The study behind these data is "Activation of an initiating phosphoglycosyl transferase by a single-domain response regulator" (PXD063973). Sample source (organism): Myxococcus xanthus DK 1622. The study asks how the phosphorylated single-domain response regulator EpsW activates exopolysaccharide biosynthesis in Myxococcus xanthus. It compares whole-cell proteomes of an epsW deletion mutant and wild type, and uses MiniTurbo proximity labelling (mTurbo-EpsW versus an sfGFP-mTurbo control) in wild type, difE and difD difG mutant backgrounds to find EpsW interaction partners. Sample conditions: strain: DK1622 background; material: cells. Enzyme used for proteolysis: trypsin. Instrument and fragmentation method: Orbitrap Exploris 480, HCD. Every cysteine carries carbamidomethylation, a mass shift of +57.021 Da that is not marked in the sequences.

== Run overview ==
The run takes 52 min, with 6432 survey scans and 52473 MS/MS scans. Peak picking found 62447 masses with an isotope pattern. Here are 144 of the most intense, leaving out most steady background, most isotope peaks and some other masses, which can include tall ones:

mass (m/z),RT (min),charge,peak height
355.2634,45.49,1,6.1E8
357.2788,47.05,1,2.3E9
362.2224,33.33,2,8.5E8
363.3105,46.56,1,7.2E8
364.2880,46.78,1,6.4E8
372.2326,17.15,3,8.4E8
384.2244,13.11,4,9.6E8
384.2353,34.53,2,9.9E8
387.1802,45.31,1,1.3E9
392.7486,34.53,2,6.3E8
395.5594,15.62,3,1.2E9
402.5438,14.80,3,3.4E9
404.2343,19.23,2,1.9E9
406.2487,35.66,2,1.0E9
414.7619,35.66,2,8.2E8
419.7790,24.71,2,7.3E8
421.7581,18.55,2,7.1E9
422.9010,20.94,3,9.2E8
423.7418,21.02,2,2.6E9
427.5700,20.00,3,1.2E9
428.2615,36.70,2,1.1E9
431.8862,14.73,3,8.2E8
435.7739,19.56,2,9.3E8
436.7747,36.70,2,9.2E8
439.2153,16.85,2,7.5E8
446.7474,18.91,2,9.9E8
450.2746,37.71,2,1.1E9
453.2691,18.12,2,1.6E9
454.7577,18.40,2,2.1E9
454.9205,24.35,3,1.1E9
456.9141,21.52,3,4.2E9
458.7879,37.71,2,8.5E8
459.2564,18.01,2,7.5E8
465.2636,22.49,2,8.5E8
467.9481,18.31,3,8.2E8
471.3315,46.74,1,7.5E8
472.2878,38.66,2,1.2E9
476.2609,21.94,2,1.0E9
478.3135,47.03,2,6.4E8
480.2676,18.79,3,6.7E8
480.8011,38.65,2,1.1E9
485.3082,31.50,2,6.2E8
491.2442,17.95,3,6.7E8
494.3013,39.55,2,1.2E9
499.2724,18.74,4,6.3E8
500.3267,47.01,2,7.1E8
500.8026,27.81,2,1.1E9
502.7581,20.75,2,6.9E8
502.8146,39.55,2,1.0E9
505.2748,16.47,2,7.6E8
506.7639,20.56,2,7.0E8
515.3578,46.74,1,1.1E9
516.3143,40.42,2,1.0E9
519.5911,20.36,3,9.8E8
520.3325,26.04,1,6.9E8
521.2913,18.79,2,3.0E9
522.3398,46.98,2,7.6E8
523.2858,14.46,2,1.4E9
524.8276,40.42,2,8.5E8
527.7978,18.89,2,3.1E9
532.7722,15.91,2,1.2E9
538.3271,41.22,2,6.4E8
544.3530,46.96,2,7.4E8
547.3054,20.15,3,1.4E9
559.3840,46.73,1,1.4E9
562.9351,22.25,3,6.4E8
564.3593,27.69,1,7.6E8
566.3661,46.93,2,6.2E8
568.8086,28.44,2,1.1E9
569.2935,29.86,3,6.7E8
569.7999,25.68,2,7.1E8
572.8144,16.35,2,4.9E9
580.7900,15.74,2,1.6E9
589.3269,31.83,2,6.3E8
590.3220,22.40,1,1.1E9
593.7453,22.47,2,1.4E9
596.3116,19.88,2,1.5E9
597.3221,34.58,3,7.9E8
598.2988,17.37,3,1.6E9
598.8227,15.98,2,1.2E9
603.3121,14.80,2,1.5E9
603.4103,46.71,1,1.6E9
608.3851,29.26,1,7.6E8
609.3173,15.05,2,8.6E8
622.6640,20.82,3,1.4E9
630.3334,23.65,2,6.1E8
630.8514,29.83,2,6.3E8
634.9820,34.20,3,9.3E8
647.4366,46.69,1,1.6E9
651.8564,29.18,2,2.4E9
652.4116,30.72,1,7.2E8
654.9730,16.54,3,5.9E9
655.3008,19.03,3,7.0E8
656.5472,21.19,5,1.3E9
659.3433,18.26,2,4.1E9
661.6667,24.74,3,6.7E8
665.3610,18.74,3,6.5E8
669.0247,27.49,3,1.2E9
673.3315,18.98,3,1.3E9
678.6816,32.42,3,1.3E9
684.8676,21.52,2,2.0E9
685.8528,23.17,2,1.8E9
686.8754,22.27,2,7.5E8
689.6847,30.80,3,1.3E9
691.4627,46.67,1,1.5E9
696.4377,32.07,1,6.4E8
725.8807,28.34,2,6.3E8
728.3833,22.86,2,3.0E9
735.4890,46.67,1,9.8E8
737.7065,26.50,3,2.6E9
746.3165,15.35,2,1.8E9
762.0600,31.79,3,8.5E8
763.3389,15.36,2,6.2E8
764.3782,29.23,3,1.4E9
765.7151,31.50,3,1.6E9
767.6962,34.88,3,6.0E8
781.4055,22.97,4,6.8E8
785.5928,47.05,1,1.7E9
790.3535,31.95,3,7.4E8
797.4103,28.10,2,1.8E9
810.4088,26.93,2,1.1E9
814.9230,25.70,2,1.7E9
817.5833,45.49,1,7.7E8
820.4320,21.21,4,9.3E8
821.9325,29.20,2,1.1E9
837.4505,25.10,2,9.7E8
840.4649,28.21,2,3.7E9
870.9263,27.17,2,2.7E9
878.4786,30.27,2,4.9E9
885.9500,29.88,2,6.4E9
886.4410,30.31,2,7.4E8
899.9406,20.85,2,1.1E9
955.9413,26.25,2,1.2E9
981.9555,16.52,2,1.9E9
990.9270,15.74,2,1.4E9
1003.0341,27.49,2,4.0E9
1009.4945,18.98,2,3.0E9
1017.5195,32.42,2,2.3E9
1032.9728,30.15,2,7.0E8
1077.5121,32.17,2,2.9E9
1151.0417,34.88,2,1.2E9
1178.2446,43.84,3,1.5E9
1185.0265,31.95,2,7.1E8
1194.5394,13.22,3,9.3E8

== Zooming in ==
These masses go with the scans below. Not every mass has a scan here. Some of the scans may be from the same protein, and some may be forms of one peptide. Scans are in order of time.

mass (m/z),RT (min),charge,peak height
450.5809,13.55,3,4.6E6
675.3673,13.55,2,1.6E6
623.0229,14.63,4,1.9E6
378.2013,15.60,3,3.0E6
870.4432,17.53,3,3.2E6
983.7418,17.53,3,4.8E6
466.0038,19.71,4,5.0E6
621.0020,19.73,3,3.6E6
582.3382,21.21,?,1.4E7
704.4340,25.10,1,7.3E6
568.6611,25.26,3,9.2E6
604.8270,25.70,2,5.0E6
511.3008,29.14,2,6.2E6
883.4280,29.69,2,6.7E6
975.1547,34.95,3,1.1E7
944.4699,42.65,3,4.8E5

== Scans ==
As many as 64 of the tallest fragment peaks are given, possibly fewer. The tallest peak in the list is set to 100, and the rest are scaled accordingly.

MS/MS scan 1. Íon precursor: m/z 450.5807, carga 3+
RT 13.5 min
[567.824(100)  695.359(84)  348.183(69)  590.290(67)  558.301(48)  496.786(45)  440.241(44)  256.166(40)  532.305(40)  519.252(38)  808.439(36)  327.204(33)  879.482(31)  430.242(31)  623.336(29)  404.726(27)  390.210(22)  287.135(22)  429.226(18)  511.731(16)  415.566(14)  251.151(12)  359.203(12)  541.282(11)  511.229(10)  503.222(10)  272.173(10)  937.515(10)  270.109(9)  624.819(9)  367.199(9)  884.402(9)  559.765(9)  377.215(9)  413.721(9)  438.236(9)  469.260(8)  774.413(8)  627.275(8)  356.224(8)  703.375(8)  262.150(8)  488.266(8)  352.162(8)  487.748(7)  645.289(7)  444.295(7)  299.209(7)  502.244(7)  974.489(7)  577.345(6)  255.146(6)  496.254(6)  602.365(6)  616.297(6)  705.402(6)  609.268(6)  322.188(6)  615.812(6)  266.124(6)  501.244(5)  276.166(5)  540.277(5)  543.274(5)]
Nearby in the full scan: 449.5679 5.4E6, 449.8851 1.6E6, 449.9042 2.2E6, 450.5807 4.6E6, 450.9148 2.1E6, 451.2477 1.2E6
What each peak is: 272.173 [y2], 359.203 [y3], 430.242 [y4], 558.301 [y5], 695.359 [y6], 348.183 [y6^2+], 808.439 [y7], 404.726 [y7^2+], 879.482 [y8], 440.241 [y8^2+], 496.786 [y9^2+], 532.305 [y10^2+], 567.824 [y11^2+], 287.135 [b3], 255.146 [y2-NH3], 623.336 [y12-NH3^2+], 270.109 [b3-NH3], 251.151 [internal-IH], 256.166 [internal-AAL], 266.124 [internal-HQ], 322.188 [internal-AIH], 327.204 [internal-AALA]
Top candidate: SQAALAIHQASPR [high]
Source protein: Sigma-54 dependent transcriptional regulator, Fis family (MXAN_3095, Q1D7S5)
Looks chimeric with: GTSQAEALAEQSR, charge 3, m/z 449.89; its peaks: 262.150 [y2], 390.210 [y3], 519.252 [y4], 590.290 [y5], 645.289 [b7], 703.375 [y6], 774.413 [y7], 974.489 [y9]

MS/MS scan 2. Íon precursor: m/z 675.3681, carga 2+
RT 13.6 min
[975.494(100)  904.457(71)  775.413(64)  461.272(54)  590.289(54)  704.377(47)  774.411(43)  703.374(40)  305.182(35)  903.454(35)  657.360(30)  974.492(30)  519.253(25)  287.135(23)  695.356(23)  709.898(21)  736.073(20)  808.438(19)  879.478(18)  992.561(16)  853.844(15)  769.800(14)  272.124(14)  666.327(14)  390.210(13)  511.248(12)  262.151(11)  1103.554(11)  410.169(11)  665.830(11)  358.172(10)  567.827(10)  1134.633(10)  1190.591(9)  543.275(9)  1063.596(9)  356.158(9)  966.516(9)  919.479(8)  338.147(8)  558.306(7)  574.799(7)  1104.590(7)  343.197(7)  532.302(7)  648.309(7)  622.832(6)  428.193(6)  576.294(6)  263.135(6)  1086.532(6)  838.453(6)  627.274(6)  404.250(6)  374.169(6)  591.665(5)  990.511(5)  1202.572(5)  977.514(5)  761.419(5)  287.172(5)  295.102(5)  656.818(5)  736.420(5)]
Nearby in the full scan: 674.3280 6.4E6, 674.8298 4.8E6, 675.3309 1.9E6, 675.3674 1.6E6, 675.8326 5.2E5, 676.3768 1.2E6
The same neutral mass as scan 1, at another charge and at about the same time. The peaks in common include scan 1's b3, y5, y6, y7, y8, y10^2+ and y11^2+.
What each peak is: 558.306 [y5], 695.356 [y6], 808.438 [y7], 879.478 [y8], 992.561 [y9], 1063.596 [y10], 532.302 [y10^2+], 1134.633 [y11], 567.827 [y11^2+], 287.135 [b3], 358.172 [b4], 775.413 [b8-NH3], 903.454 [b9-NH3], 974.492 [b10-NH3]
Top candidate: SQAALAIHQASPR [high]
Source protein: Sigma-54 dependent transcriptional regulator, Fis family (MXAN_3095, Q1D7S5)
Looks chimeric with: GTSQAEALAEQSR, charge 2, m/z 674.33; its peaks: 262.151 [y2], 374.169 [b4], 390.210 [y3], 519.253 [y4], 590.289 [y5], 703.374 [y6], 774.411 [y7]

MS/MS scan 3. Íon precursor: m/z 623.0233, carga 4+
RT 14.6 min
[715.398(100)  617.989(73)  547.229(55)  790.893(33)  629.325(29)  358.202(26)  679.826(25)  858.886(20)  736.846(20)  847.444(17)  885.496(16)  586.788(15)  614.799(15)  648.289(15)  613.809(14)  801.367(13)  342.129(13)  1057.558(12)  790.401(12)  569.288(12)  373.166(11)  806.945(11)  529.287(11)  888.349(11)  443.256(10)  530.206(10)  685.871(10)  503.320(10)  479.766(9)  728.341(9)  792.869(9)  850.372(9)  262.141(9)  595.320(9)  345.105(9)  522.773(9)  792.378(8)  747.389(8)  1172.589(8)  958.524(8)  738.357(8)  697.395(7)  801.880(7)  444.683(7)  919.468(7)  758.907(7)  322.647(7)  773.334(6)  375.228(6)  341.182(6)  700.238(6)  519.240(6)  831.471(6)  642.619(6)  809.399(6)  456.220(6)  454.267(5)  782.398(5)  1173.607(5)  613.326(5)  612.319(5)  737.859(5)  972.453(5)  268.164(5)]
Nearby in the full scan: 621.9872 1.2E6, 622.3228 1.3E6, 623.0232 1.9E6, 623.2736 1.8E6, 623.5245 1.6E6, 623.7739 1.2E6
What each peak is: 262.141 [y2], 375.228 [y3], 503.320 [y4], 715.398 [y6], 358.202 [y6^2+], 885.496 [y8], 443.256 [y8^2+], 1057.558 [y10], 529.287 [y10^2+], 1172.589 [y11], 586.788 [y11^2+], 679.826 [y13^2+], 736.846 [y14^2+], 801.367 [y15^2+], 858.886 [y16^2+], 648.289 [y18^3+], 547.229 [b5], 322.647 [b6^2+], 773.334 [b7], 888.349 [b8], 444.683 [b8^2+], 697.395 [y6-H2O], 613.809 [y12-NH3^2+], 728.341 [y14-NH3^2+], 792.378 [y15-H2O^2+], 792.869 [y15-NH3^2+], 850.372 [y16-NH3^2+], 530.206 [b5-NH3], 268.164 [internal-GIP], 341.182 [internal-PDK], 342.129 [internal-PED], 345.105 [internal-DGDG], 454.267 [internal-IPDK], 700.238 [internal-PEDEND]
Top candidate: SNKGCPEDENDADGDGIPDKLDK [high]
Source protein: OmpA domain protein (MXAN_2090, Q1DAK4)

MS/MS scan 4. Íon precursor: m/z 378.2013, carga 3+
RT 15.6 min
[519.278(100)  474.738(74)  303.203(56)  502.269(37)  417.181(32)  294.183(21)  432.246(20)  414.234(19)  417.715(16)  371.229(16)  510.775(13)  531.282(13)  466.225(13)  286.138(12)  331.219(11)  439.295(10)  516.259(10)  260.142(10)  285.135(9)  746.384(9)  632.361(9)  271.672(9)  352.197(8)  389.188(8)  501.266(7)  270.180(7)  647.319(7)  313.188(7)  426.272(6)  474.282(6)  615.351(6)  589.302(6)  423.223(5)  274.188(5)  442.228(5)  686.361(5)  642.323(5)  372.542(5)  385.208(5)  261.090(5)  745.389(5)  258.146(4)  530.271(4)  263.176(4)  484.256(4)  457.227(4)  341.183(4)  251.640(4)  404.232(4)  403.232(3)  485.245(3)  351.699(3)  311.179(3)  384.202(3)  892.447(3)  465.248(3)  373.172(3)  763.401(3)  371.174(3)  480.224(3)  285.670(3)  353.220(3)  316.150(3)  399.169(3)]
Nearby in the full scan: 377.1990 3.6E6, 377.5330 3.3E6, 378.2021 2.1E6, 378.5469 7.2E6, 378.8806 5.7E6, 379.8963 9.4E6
What each peak is: 331.219 [y2], 352.197 [y6^2+], 417.715 [y7^2+], 474.738 [y8^2+], 531.282 [y9^2+], 516.259 [y4-NH3], 686.361 [y6-NH3], 466.225 [y8-NH3^2+], 258.146 [internal-GLS], 316.150 [internal-LSD], 373.172 [internal-GLSD], 389.188 [internal-MGLS]
Top candidate: ALNMGLSDRR [high]
Source protein: OmpA domain protein (MXAN_2090, Q1DAK4)
Looks chimeric with: LKEMISEVGK, charge 3, m/z 378.55; its peaks: 303.203 [y3], 371.229 [b3], 432.246 [y4], 502.269 [b4], 519.278 [y5], 615.351 [b5], 632.361 [y6], 763.401 [y7], 892.447 [y8]

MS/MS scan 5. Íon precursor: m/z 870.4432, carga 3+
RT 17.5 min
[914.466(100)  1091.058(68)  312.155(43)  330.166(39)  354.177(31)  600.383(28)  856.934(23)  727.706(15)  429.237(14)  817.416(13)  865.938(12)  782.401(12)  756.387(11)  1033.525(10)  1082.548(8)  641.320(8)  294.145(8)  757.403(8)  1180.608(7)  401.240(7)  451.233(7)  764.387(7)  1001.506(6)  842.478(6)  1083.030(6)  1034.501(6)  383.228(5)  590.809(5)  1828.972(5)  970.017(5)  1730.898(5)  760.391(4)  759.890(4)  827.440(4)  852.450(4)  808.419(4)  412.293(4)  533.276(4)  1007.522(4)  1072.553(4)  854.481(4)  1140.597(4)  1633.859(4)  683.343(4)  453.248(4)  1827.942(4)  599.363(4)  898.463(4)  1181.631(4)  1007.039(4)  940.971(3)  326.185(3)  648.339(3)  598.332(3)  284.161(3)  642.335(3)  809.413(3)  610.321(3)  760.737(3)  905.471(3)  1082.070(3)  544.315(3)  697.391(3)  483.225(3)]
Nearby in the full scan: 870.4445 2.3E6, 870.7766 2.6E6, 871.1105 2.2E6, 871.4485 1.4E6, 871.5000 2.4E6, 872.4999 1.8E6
What each peak is: 544.315 [y5], 756.387 [y7], 827.440 [y8], 898.463 [y9], 1180.608 [y12], 590.809 [y12^2+], 641.320 [y13^2+], 1633.859 [y17], 817.416 [y17^2+], 1730.898 [y18], 865.938 [y18^2+], 1827.942 [y19], 914.466 [y19^2+], 1091.058 [y23^2+], 1140.597 [y24^2+], 330.166 [b3], 429.237 [b4], 782.401 [b8], 284.161 [y3-NH3], 809.413 [y8-H2O], 533.276 [y11-H2O^2+], 683.343 [y14-NH3^2+], 759.890 [y16-H2O^2+], 760.391 [y16-NH3^2+], 808.419 [y17-H2O^2+], 856.934 [y18-H2O^2+], 905.471 [y19-H2O^2+], 1033.525 [y22-H2O^2+], 1082.070 [y23-H2O^2+], 1082.548 [y23-NH3^2+], 1181.631 [y25-NH3^2+], 312.155 [b3-H2O], 764.387 [b8-H2O], 401.240 [a4], 354.177 [internal-PAGQ], 451.233 [internal-PAGQP]
Top candidate: ETVVPAGQPPPPGTTPANAAPDKDGKP [fairly high]
Source protein: OmpA domain protein (MXAN_2090, Q1DAK4)

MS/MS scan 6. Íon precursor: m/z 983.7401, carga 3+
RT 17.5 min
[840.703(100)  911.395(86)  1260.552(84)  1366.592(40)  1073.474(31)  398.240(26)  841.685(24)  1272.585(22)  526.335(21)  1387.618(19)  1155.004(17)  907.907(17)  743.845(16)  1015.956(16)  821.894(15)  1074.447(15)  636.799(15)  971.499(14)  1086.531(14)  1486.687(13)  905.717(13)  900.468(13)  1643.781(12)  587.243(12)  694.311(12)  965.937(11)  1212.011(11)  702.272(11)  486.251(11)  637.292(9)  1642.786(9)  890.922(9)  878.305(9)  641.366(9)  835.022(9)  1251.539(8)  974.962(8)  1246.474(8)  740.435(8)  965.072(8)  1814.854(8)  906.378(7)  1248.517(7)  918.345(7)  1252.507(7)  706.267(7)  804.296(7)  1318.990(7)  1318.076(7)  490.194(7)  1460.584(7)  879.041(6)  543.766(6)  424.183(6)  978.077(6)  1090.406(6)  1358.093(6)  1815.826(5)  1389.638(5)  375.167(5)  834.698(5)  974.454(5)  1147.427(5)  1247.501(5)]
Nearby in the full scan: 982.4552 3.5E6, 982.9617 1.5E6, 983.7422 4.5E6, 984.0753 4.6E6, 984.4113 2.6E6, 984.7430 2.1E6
What each peak is: 398.240 [y4], 526.335 [y5], 641.366 [y6], 740.435 [y7], 900.468 [y8], 971.499 [y9], 486.251 [y9^2+], 1086.531 [y10], 543.766 [y10^2+], 1272.585 [y12], 636.799 [y12^2+], 1387.618 [y13], 694.311 [y13^2+], 1486.687 [y14], 743.845 [y14^2+], 1642.786 [y16], 821.894 [y16^2+], 1814.854 [y18], 907.907 [y18^2+], 1015.956 [y20^2+], 1073.474 [y21^2+], 1155.004 [y22^2+], 1212.011 [y23^2+], 1260.552 [y24^2+], 1318.076 [y25^2+], 879.041 [y25^3+], 1366.592 [y26^2+], 911.395 [y26^3+], 804.296 [b7], 1251.539 [y24-H2O^2+], 1358.093 [y26-NH3^2+], 978.077 [p-NH3^3+], 375.167 [internal-PNY], 424.183 [internal-PDPN], 490.194 [internal-DPNY], 587.243 [internal-PDPNY], 702.272 [internal-PDPNYD], 706.267 [internal-PNYDTD], 1643.781 [y16 isotope]
Top candidate: GCPDPNYDTDGDGVVDGEDACVDKPGPK [high]
Source protein: OmpA domain protein (MXAN_2090, Q1DAK4)

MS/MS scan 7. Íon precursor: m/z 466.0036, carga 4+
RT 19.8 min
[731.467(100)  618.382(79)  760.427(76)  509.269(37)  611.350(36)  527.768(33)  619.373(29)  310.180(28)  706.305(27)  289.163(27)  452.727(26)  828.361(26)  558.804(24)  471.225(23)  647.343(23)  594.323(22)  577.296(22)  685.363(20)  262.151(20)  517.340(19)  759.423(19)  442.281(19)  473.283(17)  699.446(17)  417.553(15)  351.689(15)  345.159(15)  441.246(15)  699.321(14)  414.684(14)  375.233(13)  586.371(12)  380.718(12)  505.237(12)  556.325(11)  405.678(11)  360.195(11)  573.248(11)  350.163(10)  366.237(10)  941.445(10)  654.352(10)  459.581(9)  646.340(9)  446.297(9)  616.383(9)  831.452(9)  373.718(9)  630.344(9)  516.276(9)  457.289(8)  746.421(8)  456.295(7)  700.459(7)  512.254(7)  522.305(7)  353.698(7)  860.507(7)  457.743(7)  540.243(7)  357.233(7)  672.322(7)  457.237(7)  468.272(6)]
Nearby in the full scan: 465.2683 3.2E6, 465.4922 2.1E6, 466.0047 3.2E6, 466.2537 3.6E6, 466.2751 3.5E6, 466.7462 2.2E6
What each peak is: 289.163 [y2], 505.237 [y4], 699.321 [y6], 350.163 [y6^2+], 828.361 [y7], 414.684 [y7^2+], 941.445 [y8], 471.225 [y8^2+], 527.768 [y9^2+], 577.296 [y10^2+], 417.553 [y11^3+], 441.246 [b4], 611.350 [b6], 405.678 [y7-H2O^2+], 594.323 [b6-NH3]
Top candidate: KNPTLGPVLIEGHTDNR [high]
Source protein: OmpA domain protein (MXAN_2090, Q1DAK4)

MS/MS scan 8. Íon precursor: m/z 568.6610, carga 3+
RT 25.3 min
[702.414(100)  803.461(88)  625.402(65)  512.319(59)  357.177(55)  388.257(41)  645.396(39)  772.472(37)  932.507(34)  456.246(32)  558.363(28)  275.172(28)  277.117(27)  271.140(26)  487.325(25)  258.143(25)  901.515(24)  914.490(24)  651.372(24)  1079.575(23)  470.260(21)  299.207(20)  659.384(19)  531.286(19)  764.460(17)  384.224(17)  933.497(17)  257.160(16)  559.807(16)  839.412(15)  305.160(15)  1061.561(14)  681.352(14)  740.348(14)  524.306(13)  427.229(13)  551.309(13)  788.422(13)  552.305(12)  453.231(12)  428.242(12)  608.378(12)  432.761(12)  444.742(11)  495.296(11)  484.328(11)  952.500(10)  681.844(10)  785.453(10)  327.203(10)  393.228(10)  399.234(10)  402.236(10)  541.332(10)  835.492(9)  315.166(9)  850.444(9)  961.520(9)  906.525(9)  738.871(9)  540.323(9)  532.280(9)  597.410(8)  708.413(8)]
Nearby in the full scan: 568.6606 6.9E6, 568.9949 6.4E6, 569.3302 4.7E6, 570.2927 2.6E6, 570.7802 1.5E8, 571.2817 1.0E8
What each peak is: 275.172 [y2], 388.257 [y3], 487.325 [y4], 558.363 [y5], 645.396 [y6], 702.414 [y7], 803.461 [y8], 402.236 [y8^2+], 932.507 [y9], 1079.575 [y10], 299.207 [b3], 512.319 [b5], 625.402 [b6], 772.472 [b7], 901.515 [b8], 257.160 [y2-H2O], 258.143 [y2-NH3], 541.332 [y5-NH3], 785.453 [y8-H2O], 393.228 [y8-H2O^2+], 914.490 [y9-H2O], 1061.561 [y10-H2O], 531.286 [y10-H2O^2+], 495.296 [b5-NH3], 608.378 [b6-NH3], 484.328 [a5], 597.410 [a6], 271.140 [internal-GNV], 277.117 [internal-FE], 315.166 [internal-GSAV], 327.203 [internal-NVL], 384.224 [internal-GNVL], 399.234 [internal-KGNV]
Top candidate: IKGNVLFETGSAVIQK [high]
Source protein: OmpA domain protein (MXAN_2090, Q1DAK4)

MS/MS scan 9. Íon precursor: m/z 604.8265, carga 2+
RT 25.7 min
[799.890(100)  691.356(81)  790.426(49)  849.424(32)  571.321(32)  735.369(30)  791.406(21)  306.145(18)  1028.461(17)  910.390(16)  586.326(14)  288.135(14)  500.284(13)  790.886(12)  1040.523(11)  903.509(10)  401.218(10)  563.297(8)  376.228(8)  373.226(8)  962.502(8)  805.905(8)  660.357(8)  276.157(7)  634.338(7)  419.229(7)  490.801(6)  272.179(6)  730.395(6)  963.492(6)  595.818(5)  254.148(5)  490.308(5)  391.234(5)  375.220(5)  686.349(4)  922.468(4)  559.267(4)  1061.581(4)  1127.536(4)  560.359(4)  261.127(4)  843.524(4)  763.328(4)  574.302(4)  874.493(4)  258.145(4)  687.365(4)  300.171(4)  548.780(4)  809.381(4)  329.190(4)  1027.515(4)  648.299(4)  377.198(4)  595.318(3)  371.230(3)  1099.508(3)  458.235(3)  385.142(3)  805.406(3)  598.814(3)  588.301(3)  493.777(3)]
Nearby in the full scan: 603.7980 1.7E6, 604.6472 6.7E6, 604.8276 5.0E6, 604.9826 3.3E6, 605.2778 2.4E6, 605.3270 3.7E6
What each peak is: 377.198 [y3], 563.297 [y5], 634.338 [y6], 691.356 [y7], 790.426 [y8], 1061.581 [y11], 306.145 [b3], 419.229 [b4], 493.777 [y10-H2O^2+], 288.135 [b3-H2O], 401.218 [b4-H2O], 500.284 [b5-H2O], 391.234 [a4], 595.818 [p-H2O^2+], 258.145 [internal-ASV], 371.230 [internal-GTLV]
Top candidate: FGTLVGASVAMR [high]
Source protein: Sigma-54 dependent transcriptional regulator, Fis family (MXAN_3095, Q1D7S5)

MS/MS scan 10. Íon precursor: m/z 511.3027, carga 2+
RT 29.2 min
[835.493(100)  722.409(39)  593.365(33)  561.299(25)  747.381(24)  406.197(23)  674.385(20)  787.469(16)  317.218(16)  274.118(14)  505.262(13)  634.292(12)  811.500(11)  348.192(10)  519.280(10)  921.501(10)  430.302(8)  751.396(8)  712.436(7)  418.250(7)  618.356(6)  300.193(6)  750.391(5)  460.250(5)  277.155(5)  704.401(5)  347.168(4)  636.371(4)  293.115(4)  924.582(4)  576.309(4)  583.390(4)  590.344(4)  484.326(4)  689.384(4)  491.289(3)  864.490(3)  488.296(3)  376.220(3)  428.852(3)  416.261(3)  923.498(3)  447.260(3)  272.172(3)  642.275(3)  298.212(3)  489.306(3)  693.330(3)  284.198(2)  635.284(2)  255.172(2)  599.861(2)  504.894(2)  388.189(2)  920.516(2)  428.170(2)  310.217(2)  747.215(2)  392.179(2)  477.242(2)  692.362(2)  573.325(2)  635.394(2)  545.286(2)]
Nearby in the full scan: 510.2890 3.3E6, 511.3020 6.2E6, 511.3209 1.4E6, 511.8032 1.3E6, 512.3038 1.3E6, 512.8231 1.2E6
What each peak is: 317.218 [y3], 430.302 [y4], 593.365 [y5], 722.409 [y6], 835.493 [y7], 418.250 [y7^2+], 300.193 [b3], 704.401 [y6-H2O], 284.198 [internal-LVA], 376.220 [internal-YLV], 388.189 [internal-LEY-H2O], 406.197 [internal-LEY], 447.260 [internal-YLVA], 505.262 [internal-VLEY], 519.280 [internal-LEYL]
Top candidate: SVLEYLVAK [fairly high]
Source protein: OmpA domain protein (MXAN_2090, Q1DAK4)

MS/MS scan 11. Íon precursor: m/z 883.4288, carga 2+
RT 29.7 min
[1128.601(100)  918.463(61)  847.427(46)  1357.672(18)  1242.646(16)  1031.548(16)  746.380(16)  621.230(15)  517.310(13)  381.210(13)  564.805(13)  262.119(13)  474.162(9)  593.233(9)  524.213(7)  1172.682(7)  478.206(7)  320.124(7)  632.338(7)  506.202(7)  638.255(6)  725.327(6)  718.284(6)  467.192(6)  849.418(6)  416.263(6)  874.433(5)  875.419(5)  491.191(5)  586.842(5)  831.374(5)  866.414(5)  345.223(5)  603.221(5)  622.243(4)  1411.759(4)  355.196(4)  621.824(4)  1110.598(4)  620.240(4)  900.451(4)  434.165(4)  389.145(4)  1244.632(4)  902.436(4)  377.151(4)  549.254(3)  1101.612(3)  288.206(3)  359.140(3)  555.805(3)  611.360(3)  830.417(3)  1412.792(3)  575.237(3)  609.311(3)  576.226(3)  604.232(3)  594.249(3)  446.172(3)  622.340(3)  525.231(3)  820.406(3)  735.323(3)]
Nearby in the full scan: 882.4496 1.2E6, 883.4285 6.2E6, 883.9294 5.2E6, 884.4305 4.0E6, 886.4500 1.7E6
What each peak is: 345.223 [y3], 416.263 [y4], 517.310 [y5], 632.338 [y6], 746.380 [y7], 847.427 [y8], 918.463 [y9], 1031.548 [y10], 1128.601 [y11], 564.805 [y11^2+], 1242.646 [y12], 621.824 [y12^2+], 1357.672 [y13], 262.119 [b3], 524.213 [b5], 638.255 [b6], 900.451 [y9-H2O], 1110.598 [y11-H2O], 506.202 [b5-H2O], 621.230 [b6-NH3], 718.284 [b7-NH3], 831.374 [b8-NH3], 320.124 [internal-GFD], 434.165 [internal-GFDN], 467.192 [internal-FGFD]
Top candidate: GFGFDNPIATNDTALGR [high]
Source protein: OmpA domain protein (MXAN_2090, Q1DAK4)

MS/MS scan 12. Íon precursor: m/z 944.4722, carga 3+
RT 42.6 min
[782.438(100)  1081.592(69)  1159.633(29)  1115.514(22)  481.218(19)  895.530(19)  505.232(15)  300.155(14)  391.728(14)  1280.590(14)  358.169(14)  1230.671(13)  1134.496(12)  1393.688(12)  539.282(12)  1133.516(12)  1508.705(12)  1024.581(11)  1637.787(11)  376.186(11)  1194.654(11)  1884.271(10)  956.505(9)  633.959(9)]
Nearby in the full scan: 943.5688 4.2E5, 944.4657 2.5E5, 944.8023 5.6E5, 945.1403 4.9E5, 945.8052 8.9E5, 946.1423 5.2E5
What each peak is: 782.438 [y7], 391.728 [y7^2+], 895.530 [y8], 1024.581 [y9], 1081.592 [y10], 1194.654 [y11], 1133.516 [b12], 1280.590 [b13], 1393.688 [b14], 1508.705 [b15], 1115.514 [b12-H2O], 300.155 [internal-EIG], 505.232 [internal-VFEE], 539.282 [internal-PAELQ]
Top candidate: AGVFEEADGGTVFLDEIGELPAELQPK [fairly high]
Source protein: Sigma-54 dependent transcriptional regulator, Fis family (MXAN_3095, Q1D7S5)

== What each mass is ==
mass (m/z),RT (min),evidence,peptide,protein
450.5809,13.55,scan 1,SQAALAIHQASPR,"Sigma-54 dependent transcriptional regulator, Fis family (Q1D7S5)"
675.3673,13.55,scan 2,SQAALAIHQASPR,"Sigma-54 dependent transcriptional regulator, Fis family (Q1D7S5)"
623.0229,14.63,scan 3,SNKGCPEDENDADGDGIPDKLDK,OmpA domain protein (Q1DAK4)
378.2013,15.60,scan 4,ALNMGLSDRR,OmpA domain protein (Q1DAK4)
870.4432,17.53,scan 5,ETVVPAGQPPPPGTTPANAAPDKDGKP,OmpA domain protein (Q1DAK4)
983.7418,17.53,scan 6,GCPDPNYDTDGDGVVDGEDACVDKPGPK,OmpA domain protein (Q1DAK4)
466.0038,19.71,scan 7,KNPTLGPVLIEGHTDNR,OmpA domain protein (Q1DAK4)
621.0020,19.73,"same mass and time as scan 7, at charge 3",KNPTLGPVLIEGHTDNR,OmpA domain protein (Q1DAK4)
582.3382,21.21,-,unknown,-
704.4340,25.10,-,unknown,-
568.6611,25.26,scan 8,IKGNVLFETGSAVIQK,OmpA domain protein (Q1DAK4)
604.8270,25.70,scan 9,FGTLVGASVAMR,"Sigma-54 dependent transcriptional regulator, Fis family (Q1D7S5)"
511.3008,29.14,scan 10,SVLEYLVAK,OmpA domain protein (Q1DAK4)
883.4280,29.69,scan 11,GFGFDNPIATNDTALGR,OmpA domain protein (Q1DAK4)
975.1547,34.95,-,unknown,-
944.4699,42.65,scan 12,AGVFEEADGGTVFLDEIGELPAELQPK,"Sigma-54 dependent transcriptional regulator, Fis family (Q1D7S5)"

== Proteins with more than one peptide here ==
- Scans 1, 2, 9 and 12: 3 peptides of Sigma-54 dependent transcriptional regulator, Fis family (MXAN_3095, Q1D7S5). These scans cover residues 139-150, 177-189 and 227-253 of its 449 residues.
- Scans 3, 4, 5, 6, 7, 8, 10 and 11: 8 peptides of OmpA domain protein (MXAN_2090, Q1DAK4). These scans cover residues 388-438, 495-510, 525-541, 545-554, 557-565, 576-592 and 613-639 of its 639 residues.